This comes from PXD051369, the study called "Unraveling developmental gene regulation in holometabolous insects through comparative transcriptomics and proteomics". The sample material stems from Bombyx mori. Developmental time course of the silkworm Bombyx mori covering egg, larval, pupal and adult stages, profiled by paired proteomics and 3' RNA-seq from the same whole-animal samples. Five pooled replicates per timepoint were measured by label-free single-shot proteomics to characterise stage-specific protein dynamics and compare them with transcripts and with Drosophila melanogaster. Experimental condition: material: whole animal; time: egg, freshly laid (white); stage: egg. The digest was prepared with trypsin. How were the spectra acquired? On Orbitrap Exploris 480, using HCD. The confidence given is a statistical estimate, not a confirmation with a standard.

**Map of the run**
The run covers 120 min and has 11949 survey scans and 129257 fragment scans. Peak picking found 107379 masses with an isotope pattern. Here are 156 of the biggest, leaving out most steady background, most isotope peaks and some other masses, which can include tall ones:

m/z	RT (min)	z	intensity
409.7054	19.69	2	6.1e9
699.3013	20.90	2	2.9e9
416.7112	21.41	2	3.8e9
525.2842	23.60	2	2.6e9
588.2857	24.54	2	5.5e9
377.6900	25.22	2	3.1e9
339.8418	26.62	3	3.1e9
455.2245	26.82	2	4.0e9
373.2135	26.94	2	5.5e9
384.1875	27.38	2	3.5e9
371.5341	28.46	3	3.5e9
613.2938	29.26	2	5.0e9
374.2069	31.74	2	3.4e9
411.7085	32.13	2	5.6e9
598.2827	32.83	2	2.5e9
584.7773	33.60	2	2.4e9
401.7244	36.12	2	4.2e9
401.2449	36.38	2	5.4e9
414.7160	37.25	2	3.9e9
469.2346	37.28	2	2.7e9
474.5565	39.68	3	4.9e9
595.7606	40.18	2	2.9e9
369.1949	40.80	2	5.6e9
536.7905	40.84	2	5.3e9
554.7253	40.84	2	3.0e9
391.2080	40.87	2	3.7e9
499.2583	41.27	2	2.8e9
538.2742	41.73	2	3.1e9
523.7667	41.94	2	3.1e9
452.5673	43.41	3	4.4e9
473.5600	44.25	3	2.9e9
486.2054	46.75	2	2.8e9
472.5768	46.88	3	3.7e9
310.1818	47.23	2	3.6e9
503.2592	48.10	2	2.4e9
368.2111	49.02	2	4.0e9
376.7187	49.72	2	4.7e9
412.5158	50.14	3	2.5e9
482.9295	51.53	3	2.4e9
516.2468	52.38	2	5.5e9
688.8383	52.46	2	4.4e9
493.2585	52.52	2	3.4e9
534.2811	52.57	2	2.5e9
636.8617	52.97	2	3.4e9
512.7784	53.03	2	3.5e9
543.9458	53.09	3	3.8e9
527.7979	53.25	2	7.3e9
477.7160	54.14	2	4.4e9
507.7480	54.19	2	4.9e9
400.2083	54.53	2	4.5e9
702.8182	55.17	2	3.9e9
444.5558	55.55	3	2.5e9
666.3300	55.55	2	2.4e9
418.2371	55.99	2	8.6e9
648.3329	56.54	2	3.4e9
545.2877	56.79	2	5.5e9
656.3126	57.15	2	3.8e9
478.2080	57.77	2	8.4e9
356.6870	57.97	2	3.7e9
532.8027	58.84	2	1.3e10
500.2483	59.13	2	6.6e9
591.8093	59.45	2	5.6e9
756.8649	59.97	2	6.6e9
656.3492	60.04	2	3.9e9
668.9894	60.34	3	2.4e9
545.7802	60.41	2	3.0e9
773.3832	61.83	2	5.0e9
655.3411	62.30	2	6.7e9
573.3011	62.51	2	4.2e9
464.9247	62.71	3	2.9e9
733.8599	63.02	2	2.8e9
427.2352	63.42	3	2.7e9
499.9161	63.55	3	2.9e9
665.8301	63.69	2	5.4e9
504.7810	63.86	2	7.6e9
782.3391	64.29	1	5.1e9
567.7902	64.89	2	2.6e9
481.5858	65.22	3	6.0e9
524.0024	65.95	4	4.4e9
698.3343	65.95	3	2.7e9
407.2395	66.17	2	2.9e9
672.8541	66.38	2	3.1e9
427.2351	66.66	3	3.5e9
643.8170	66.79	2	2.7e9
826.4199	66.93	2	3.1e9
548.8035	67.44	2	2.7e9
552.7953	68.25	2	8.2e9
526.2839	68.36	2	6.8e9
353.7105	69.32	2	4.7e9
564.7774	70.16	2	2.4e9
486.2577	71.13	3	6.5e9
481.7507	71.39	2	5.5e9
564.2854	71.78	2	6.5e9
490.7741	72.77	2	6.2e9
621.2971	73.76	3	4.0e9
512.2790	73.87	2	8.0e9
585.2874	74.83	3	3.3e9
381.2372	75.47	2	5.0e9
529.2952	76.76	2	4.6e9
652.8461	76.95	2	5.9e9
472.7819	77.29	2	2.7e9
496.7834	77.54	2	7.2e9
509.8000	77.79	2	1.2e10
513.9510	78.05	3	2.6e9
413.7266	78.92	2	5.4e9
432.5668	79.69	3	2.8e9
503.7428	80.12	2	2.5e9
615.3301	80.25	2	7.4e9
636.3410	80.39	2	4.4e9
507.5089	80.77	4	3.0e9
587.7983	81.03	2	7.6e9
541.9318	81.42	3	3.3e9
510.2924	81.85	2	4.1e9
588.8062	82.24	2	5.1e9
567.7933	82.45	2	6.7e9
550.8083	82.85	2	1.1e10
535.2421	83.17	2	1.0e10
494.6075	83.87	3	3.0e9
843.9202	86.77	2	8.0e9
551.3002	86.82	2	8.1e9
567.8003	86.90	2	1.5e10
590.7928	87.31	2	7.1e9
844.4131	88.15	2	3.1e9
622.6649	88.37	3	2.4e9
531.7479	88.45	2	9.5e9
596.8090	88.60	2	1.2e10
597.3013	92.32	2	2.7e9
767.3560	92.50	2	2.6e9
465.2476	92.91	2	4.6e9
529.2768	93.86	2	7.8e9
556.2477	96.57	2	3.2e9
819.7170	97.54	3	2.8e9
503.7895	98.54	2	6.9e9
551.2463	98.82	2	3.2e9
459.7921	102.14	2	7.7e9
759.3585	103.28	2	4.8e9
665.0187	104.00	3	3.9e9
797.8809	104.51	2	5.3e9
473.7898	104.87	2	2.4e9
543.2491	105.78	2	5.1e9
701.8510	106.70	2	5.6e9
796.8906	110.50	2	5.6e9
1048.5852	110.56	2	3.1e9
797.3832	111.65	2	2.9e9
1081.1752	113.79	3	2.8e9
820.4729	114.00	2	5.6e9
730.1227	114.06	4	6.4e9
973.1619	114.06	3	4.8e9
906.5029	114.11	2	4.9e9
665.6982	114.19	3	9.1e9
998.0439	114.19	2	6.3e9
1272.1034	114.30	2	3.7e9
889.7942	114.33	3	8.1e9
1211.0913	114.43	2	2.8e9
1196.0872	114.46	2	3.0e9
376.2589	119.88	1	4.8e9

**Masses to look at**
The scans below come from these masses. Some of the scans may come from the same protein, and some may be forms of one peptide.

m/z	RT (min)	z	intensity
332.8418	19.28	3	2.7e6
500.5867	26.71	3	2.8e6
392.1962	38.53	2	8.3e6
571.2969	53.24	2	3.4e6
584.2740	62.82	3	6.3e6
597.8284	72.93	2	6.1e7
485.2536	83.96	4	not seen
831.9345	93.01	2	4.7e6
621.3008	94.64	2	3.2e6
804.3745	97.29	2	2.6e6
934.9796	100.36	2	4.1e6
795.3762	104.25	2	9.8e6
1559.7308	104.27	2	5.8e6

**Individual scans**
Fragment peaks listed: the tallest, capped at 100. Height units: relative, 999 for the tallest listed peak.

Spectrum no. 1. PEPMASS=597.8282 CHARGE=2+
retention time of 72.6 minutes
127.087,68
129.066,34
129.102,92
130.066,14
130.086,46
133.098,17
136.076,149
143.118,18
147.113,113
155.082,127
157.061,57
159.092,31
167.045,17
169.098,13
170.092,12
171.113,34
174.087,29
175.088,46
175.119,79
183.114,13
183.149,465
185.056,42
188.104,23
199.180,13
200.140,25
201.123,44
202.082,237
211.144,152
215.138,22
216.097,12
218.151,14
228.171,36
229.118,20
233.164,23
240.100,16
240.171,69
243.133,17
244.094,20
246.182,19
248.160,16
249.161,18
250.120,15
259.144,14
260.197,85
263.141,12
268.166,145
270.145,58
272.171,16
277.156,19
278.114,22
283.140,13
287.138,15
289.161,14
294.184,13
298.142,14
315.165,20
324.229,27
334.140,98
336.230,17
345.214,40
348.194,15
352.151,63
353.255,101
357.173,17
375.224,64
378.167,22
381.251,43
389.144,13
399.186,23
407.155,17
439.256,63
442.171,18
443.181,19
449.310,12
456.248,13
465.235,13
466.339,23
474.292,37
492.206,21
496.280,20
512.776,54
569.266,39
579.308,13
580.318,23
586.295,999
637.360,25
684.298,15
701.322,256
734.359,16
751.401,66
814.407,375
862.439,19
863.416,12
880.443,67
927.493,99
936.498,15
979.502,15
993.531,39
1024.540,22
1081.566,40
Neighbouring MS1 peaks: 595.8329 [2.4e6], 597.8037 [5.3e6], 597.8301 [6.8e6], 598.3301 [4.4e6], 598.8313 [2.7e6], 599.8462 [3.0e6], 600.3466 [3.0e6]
First choice: LGPLLDPANER
Estimated probability: 0.75
Alternative assignments: -
What each peak is: 127.09: internal-GP-CO | 143.12: a2 | 155.08: internal-GP | 169.10: internal-PA | 171.11: b2 | 175.12: y1 | 183.15: internal-PL-CO | 201.12: internal-LD-CO | 211.14: internal-PL | 216.10: internal-NE-CO | 229.12: internal-LD | 240.17: a3 | 244.09: internal-NE | 268.17: b3 | 283.14: internal-PAN | 287.14: y2-NH3 | 324.23: internal-PLL | 353.26: a4 | 381.25: b4 | 439.26: internal-PLLD | 512.78: y9++ | 569.27: y5-NH3 | 586.30: y5 | 684.30: y6-NH3 | 701.32: y6 | 814.41: y7 | 927.49: y8 | 1024.54: y9 | 1081.57: y10

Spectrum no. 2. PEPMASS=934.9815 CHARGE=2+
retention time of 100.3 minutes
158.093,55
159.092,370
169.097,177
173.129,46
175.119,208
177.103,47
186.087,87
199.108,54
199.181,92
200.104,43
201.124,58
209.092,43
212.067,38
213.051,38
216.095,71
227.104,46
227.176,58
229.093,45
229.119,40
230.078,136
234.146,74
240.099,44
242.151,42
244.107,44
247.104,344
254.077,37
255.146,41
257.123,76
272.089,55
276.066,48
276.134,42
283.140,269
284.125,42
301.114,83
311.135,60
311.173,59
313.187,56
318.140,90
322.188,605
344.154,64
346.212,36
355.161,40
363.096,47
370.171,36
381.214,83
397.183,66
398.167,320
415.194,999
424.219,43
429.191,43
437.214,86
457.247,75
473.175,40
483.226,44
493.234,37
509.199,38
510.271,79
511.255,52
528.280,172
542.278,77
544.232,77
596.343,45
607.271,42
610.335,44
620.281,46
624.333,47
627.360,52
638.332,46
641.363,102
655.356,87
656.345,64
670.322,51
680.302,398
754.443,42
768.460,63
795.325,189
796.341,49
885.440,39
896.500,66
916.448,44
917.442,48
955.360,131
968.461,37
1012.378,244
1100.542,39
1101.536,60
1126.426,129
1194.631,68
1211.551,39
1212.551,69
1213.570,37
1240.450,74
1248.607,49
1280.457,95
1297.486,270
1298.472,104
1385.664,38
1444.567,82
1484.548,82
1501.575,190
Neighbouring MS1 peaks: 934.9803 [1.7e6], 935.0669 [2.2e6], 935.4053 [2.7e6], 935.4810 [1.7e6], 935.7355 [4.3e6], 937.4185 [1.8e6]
First choice: LIGWGQIQGGTTIEPANN
Estimated probability: 0.98
Alternative assignments: -
Protein: protein-synthesizing GTPase (eIF2g, Q684K3)
What each peak is: 159.09: Imm-W | 199.18: a2 | 227.18: b2 | 229.09: y2-H2O | 230.08: y2-NH3 | 247.10: y2 | 283.14: internal-PAN | 301.11: y3-NH3 | 318.14: y3 | 344.15: internal-QGGT | 397.18: y4-H2O | 398.17: y4-NH3 | 415.19: y4 | 429.19: internal-GWGQ | 544.23: y5 | 627.36: a6 | 638.33: b6-NH3 | 655.36: b6 | 896.50: b8 | 916.45: y9 | 1194.63: b12-H2O

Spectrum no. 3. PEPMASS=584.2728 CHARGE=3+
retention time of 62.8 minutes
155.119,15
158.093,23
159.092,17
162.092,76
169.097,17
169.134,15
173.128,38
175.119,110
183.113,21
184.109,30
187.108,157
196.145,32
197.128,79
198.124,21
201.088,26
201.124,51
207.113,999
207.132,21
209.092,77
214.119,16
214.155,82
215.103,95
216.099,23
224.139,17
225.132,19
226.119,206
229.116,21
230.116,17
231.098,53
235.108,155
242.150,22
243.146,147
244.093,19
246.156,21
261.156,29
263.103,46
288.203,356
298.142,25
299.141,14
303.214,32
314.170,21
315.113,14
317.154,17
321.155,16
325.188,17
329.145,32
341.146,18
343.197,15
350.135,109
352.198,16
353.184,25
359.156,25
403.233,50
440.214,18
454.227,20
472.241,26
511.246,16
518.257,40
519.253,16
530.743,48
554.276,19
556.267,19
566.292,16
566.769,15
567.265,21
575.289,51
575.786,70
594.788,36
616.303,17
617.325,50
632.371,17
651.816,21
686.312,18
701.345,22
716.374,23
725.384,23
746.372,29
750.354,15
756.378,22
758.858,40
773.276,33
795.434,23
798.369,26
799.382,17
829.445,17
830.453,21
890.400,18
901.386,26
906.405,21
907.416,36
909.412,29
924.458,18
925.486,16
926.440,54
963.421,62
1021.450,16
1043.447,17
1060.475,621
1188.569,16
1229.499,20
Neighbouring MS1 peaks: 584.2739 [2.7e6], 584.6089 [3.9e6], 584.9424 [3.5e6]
First choice: SFDVNKPGC(+57.02)EVDDLR
Estimated probability: 0.99
Alternative assignments: -
Protein: protein-synthesizing GTPase (eIF2g, Q684K3)
What each peak is: 158.09: y1-NH3 | 175.12: y1 | 187.11: internal-DV-CO | 207.11: a2 | 214.12: internal-VN | 215.10: internal-DV | 235.11: b2 | 243.15: internal-NK | 263.10: internal-FD | 288.20: y2 | 315.11: internal-PGC(+57.02) | 329.15: internal-DVN | 350.14: b3 | 403.23: y3 | 518.26: y4 | 530.74: y9++ | 594.79: y10++ | 617.33: y5 | 651.82: y11++ | 701.35: y12++ | 746.37: y6 | 758.86: y13++ | 906.41: y7 | 963.42: y8 | 1043.45: y9-NH3 | 1060.48: y9 | 1188.57: y10

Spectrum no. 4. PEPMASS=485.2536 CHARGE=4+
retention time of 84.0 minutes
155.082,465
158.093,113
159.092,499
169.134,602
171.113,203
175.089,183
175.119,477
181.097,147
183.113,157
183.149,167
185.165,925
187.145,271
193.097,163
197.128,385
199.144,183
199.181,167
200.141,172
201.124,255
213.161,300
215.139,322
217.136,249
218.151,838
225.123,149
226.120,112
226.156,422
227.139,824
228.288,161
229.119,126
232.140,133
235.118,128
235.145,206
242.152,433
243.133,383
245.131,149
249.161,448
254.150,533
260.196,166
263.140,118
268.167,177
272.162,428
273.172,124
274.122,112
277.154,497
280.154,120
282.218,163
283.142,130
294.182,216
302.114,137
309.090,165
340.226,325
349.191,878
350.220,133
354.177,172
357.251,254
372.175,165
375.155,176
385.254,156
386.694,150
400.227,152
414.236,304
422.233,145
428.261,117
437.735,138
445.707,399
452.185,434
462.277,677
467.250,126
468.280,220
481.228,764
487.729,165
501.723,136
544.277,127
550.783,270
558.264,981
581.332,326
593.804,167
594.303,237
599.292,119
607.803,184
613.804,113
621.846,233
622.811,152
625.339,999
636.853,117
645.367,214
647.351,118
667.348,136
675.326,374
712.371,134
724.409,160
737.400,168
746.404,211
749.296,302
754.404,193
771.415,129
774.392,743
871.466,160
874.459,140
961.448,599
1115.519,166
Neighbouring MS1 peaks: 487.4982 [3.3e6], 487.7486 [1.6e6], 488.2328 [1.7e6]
First choice: LVHWC(+57.02)HGAPGVVYLMAK
Estimated probability: 0.99
Alternative assignments: -
Protein: LanC-like protein 3 homolog (A0A8R1WHK4)
What each peak is: 159.09: Imm-W | 185.17: a2 | 200.14: y2-H2O | 201.12: y2-NH3 | 213.16: b2 | 218.15: y2 | 226.12: internal-GAP | 254.15: internal-PGV | 283.14: internal-GAPG | 349.19: y3 | 350.22: b3 | 445.71: b7++ | 462.28: y4 | 481.23: b8++ | 558.26: b10++ | 607.80: b11++ | 621.85: y12++ | 625.34: y5 | 724.41: y6 | 961.45: b8 | 1115.52: b10

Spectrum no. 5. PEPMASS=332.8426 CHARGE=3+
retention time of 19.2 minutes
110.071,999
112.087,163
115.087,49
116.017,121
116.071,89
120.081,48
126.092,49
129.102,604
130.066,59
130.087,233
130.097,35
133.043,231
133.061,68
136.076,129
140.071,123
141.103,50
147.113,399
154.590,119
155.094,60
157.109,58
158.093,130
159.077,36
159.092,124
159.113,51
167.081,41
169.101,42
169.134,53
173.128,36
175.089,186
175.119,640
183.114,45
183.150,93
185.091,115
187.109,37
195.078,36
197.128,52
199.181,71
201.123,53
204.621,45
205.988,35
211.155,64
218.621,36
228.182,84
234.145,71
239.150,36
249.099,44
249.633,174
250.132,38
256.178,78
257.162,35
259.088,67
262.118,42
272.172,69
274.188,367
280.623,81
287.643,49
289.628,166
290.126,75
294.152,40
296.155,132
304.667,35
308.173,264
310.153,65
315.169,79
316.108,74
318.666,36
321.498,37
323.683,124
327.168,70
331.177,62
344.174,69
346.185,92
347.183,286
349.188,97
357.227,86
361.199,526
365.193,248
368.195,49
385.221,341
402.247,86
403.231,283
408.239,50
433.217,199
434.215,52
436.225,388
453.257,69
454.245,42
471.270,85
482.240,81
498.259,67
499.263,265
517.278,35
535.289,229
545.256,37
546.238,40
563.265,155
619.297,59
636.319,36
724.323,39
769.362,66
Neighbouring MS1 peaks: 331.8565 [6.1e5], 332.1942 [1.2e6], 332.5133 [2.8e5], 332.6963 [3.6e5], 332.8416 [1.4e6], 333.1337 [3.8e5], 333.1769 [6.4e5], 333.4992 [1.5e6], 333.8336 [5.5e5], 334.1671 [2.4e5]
First choice: RVENHWR
Estimated probability: 0.99
Alternative assignments: -
Protein: protein-synthesizing GTPase (eIF2g, Q684K3)
What each peak is: 110.07: Imm-H | 112.09: Imm-R-NH3 | 157.11: y1-H2O | 158.09: y1-NH3 | 159.09: Imm-W | 175.12: y1 | 228.18: a2 | 239.15: b2-NH3 | 249.63: y3++ | 250.13: b4++ | 256.18: b2 | 310.15: b5-NH3++ | 318.67: b5++ | 327.17: parent-NH3+++ | 344.17: y2-NH3 | 357.23: a3 | 361.20: y2 | 368.20: b3-NH3 | 385.22: b3 | 471.27: a4 | 482.24: b4-NH3 | 498.26: y3 | 499.26: b4 | 619.30: b5-NH3 | 636.32: b5 | 724.32: y5-NH3

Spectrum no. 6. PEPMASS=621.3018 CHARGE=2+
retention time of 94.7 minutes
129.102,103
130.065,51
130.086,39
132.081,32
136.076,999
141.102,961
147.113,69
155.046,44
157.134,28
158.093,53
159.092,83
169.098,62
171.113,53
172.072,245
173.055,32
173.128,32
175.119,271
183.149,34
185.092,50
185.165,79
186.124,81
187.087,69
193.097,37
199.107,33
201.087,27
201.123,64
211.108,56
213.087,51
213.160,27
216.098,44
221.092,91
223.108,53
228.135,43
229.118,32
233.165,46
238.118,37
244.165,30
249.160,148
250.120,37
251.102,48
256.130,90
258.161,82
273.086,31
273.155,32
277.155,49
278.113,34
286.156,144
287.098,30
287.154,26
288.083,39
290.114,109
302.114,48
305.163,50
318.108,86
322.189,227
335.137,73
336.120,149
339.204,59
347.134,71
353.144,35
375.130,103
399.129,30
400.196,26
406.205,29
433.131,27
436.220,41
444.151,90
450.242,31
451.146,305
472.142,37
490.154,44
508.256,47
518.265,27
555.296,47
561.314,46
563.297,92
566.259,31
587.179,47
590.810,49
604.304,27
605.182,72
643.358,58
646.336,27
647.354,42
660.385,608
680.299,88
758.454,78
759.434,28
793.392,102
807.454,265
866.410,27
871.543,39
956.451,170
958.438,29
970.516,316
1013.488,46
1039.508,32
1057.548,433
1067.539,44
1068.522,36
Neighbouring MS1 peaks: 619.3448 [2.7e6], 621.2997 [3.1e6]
First choice: VWYIGDADFR
Estimated probability: 0.99
Alternative assignments: -
Protein: Inositol polyphosphate-related phosphatase domain-containing protein (A0A8R2GAJ1)
What each peak is: 136.08: Imm-Y | 158.09: y1-NH3 | 159.09: Imm-W | 175.12: y1 | 258.16: a2 | 286.16: b2 | 305.16: y2-NH3 | 322.19: y2 | 508.26: y4 | 680.30: y6 | 793.39: y7 | 956.45: y8

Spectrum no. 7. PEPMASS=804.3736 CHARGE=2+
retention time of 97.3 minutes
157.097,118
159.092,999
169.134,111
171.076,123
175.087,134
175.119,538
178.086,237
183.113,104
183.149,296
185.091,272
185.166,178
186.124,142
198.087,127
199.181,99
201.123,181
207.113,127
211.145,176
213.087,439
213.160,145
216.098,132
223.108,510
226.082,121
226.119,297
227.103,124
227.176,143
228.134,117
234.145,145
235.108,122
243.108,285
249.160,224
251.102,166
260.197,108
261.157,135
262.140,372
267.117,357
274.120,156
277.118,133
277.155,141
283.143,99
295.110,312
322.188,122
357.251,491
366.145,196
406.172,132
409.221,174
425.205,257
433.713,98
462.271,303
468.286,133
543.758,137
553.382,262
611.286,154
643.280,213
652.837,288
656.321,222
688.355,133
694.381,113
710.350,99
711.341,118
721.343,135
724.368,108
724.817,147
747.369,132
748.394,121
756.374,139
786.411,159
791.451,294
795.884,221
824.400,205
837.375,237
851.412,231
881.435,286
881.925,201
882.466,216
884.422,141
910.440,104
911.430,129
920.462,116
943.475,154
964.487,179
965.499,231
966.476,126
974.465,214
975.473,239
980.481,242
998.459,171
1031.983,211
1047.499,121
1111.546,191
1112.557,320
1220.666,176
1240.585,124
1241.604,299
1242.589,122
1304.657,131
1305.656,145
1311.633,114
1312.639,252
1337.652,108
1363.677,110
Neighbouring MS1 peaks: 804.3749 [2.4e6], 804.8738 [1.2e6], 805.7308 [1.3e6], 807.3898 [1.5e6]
First choice: M(+15.99)FAEFLNTEAFNR with an M+2 precursor
Estimated probability: 0.60
Alternative assignments: -
Protein: LanC-like protein 3 homolog (A0A8R1WHK4), if the peptide is right
What each peak is: 175.12: y1 | 267.12: a2 | 295.11: b2 | 366.15: b3 | 656.32: y11++ | 721.34: y12-NH3++ | 851.41: y7 | 964.49: y8 | 965.50: y8 isotope | 1111.55: y9 | 1112.56: y9 isotope | 1240.59: y10 | 1311.63: y11 | 1312.64: y11 isotope

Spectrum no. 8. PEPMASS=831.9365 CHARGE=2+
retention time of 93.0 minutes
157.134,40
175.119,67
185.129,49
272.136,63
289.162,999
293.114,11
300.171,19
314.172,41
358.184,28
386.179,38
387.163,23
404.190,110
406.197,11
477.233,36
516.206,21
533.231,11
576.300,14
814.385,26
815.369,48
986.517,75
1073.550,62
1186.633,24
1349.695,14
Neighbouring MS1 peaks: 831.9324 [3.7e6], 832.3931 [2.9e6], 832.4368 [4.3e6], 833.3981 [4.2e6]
First choice: ALEYLSPALEVSAGDK
Estimated probability: 0.90
Alternative assignments: -
Protein: LanC-like protein 3 homolog (A0A8R1WHK4)
What each peak is: 157.13: a2 | 185.13: b2 | 314.17: b3 | 477.23: b4 | 576.30: y6 | 986.52: y10 | 1073.55: y11 | 1186.63: b11 | 1349.70: y13

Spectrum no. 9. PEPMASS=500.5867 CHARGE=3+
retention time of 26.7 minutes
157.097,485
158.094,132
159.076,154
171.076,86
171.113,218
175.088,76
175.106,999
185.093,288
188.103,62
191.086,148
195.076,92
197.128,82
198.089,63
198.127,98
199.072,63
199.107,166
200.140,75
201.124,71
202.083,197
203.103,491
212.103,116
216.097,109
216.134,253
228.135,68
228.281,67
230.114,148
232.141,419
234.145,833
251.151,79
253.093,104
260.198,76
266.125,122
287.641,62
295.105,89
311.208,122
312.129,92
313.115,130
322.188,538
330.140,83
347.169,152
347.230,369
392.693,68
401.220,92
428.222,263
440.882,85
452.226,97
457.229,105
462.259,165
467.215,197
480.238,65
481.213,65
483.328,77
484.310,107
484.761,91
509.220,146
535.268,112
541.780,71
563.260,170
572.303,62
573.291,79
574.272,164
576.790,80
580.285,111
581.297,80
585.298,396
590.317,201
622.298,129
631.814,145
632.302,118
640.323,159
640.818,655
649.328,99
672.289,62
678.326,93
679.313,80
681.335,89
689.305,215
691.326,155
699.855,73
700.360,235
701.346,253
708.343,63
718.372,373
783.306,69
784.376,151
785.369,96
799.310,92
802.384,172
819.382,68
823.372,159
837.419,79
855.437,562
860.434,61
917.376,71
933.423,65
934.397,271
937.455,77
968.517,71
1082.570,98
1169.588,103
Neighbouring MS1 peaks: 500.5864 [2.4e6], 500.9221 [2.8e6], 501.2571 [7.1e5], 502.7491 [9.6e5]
First choice: TTQSNLHQQDLSK
Estimated probability: 0.99
Alternative assignments: -
Protein: protein-synthesizing GTPase (eIF2g, Q684K3)
What each peak is: 175.11: a2 | 185.09: b2-H2O | 188.10: internal-QS-CO | 198.09: internal-QS-H2O | 200.14: internal-NL-CO | 201.12: internal-LS | 202.08: internal-SN | 203.10: b2 | 212.10: internal-TQ-H2O | 216.10: internal-QS | 216.13: y2-H2O | 228.14: internal-NL | 230.11: internal-TQ | 234.15: y2 | 251.15: internal-LH | 266.13: internal-HQ | 312.13: internal-QSN-H2O | 330.14: internal-QSN | 347.23: y3 | 428.22: y7++ | 452.23: internal-SNLH | 462.26: y4 | 484.76: y8++ | 541.78: y9++ | 572.30: y5-H2O | 573.29: y5-NH3 | 576.79: y10-NH3++ | 585.30: y10++ | 590.32: y5 | 640.32: y11-H2O++ | 640.82: y11-NH3++ | 649.33: y11++ | 699.86: y12++ | 700.36: y6-H2O | 701.35: y6-NH3 | 718.37: y6 | 837.42: y7-H2O | 855.44: y7 | 968.52: y8 | 1082.57: y9 | 1169.59: y10

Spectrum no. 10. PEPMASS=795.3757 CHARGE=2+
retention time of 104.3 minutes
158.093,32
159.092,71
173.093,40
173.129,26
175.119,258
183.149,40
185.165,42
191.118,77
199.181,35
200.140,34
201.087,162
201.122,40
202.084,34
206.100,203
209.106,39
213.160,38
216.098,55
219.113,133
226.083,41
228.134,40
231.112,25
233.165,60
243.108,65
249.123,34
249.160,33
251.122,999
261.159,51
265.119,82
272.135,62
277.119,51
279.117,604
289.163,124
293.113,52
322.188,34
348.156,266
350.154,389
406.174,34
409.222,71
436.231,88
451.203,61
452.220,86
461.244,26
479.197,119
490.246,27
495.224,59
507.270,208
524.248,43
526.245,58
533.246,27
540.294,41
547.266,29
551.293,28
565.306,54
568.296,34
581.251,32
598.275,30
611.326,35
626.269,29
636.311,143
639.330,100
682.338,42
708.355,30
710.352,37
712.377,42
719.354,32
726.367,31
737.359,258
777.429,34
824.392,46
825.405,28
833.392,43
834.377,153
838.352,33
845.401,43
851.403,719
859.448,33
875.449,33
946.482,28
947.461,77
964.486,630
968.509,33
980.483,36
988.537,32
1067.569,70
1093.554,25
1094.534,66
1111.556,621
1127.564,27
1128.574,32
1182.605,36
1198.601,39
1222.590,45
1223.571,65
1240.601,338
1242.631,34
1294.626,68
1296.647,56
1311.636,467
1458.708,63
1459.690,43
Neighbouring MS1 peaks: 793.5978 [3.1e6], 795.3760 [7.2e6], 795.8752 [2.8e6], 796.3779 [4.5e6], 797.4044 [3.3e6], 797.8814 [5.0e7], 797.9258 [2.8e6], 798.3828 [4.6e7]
First choice: MFAEFLNTEAFNR
Estimated probability: 0.99
Alternative assignments: -
Protein: LanC-like protein 3 homolog (A0A8R1WHK4)
What each peak is: 158.09: y1-NH3 | 173.09: internal-AE-CO | 175.12: y1 | 191.12: internal-FA-CO | 200.14: internal-LN-CO | 201.09: internal-AE | 216.10: internal-NT | 219.11: internal-FA | 228.13: internal-LN | 233.17: internal-FL-CO | 249.12: internal-EF-CO | 251.12: a2 | 261.16: internal-FL | 272.14: y2-NH3 | 277.12: internal-EF | 279.12: b2 | 289.16: y2 | 348.16: internal-FAE | 350.15: b3 | 436.23: y3 | 451.20: a4 | 461.24: internal-AEFL | 479.20: b4 | 490.25: y4-NH3 | 495.22: internal-FAEF | 507.27: y4 | 598.28: a5 | 626.27: b5 | 636.31: y5 | 719.35: y6-H2O | 737.36: y6 | 833.39: y7-H2O | 834.38: y7-NH3 | 851.40: y7 | 946.48: y8-H2O | 947.46: y8-NH3 | 964.49: y8 | 1093.55: y9-H2O | 1094.53: y9-NH3 | 1111.56: y9 | 1222.59: y10-H2O | 1223.57: y10-NH3 | 1240.60: y10 | 1311.64: y11 | 1458.71: y12

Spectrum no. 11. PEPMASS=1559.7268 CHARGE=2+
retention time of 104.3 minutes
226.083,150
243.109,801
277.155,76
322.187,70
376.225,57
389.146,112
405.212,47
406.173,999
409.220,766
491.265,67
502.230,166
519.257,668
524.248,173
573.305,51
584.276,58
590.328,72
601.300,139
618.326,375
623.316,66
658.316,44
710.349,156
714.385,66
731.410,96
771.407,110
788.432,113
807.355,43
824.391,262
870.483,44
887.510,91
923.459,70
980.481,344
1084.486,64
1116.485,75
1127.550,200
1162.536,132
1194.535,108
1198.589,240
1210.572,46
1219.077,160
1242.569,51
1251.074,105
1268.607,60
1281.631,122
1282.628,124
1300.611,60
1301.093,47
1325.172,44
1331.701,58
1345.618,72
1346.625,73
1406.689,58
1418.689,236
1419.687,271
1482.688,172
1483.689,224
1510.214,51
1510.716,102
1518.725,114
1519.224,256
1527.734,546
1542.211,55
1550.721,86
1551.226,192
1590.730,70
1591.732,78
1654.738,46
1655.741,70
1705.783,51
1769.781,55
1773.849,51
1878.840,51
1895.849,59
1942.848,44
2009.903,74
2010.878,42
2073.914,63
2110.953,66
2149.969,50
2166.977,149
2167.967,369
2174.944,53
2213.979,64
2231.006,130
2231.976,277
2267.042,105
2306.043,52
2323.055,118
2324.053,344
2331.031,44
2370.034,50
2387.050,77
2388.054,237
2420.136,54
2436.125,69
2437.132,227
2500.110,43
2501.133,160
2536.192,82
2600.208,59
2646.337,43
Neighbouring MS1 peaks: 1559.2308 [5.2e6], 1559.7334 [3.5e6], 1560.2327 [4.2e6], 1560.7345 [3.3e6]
First choice: unassigned

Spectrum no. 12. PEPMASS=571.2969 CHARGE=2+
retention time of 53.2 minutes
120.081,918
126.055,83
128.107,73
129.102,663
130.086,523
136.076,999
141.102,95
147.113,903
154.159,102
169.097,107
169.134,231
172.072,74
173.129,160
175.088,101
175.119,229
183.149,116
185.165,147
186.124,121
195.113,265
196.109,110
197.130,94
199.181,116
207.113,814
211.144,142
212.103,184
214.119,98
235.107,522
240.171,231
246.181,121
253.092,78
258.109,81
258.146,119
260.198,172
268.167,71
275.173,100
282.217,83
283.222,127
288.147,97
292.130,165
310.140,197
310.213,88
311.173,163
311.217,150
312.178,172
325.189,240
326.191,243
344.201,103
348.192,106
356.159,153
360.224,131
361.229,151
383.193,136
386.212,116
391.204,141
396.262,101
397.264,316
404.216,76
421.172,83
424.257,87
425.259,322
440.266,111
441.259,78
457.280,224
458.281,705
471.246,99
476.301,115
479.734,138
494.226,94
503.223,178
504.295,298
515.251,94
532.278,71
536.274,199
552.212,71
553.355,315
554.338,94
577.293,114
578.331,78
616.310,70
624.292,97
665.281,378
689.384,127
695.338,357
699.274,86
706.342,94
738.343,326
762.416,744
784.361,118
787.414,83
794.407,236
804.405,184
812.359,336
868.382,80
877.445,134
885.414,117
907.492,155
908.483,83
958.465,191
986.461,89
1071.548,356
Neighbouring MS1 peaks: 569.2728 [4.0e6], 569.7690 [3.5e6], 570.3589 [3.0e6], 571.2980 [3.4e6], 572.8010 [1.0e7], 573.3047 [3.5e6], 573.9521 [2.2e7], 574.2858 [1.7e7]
First choice: AYLVYQEQK
Estimated probability: 0.99
Alternative assignments: -
Protein: LanC-like protein 3 homolog (A0A8R1WHK4)
What each peak is: 129.10: y1-H2O | 130.09: y1-NH3 | 136.08: Imm-Y | 147.11: y1 | 207.11: a2 | 235.11: b2 | 258.15: y2-NH3 | 275.17: y2 | 348.19: b3 | 404.22: y3 | 421.17: internal-YQE | 515.25: y4-NH3 | 532.28: y4 | 695.34: y5 | 794.41: y6 | 907.49: y7

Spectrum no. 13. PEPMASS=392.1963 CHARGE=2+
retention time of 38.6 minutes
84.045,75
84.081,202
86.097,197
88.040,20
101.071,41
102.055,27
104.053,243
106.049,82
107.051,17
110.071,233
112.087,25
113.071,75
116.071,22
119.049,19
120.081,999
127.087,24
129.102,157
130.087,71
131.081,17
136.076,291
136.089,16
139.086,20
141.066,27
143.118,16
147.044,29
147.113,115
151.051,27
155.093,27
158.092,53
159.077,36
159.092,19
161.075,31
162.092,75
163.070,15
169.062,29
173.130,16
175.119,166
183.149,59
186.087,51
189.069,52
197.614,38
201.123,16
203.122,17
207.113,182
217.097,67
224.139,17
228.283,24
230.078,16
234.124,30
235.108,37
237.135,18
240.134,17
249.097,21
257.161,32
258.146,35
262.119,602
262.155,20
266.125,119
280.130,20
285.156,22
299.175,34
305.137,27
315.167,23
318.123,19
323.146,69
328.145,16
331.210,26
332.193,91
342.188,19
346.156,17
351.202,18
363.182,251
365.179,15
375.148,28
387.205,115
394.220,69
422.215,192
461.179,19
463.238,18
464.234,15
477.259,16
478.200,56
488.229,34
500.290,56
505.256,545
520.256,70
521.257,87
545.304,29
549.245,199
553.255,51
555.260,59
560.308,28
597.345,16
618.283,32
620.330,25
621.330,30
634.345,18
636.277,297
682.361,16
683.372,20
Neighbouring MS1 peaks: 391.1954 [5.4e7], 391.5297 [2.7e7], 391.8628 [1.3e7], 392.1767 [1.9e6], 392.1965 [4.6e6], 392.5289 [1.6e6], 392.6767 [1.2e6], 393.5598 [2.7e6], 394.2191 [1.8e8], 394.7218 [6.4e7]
First choice: no peptide assigned

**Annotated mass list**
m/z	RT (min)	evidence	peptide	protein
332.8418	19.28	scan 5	RVENHWR	eIF2g
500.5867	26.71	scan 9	TTQSNLHQQDLSK	eIF2g
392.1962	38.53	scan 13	unknown	-
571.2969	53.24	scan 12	AYLVYQEQK	LanC-like protein 3 homolog (A0A8R1WHK4)
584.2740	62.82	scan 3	SFDVNKPGC(+57.02)EVDDLR	eIF2g
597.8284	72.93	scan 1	LGPLLDPANER (uncertain)	-
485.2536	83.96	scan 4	LVHWC(+57.02)HGAPGVVYLMAK	LanC-like protein 3 homolog (A0A8R1WHK4)
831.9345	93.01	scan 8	ALEYLSPALEVSAGDK	LanC-like protein 3 homolog (A0A8R1WHK4)
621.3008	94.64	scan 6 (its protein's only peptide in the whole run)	VWYIGDADFR	Inositol polyphosphate-related phosphatase domain-containing protein (A0A8R2GAJ1) (rests on one peptide)
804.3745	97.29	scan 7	M(+15.99)FAEFLNTEAFNR with an M+2 precursor (uncertain)	LanC-like protein 3 homolog (A0A8R1WHK4), if the peptide is right
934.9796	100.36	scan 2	LIGWGQIQGGTTIEPANN	eIF2g
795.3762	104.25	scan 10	MFAEFLNTEAFNR	LanC-like protein 3 homolog (A0A8R1WHK4)
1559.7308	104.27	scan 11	unknown	-

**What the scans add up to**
- Scans 2, 3, 5 and 9: 4 peptides of protein-synthesizing GTPase (eIF2g, Q684K3). These scans cover residues 8-20, 259-273 and 444-468 of its 468 residues.
- Scans 4, 8, 10 and 12: 4 peptides of LanC-like protein 3 homolog (A0A8R1WHK4). These scans cover residues 81-96, 272-297 and 350-362 of its 404 residues. Scan 7 may belong here too.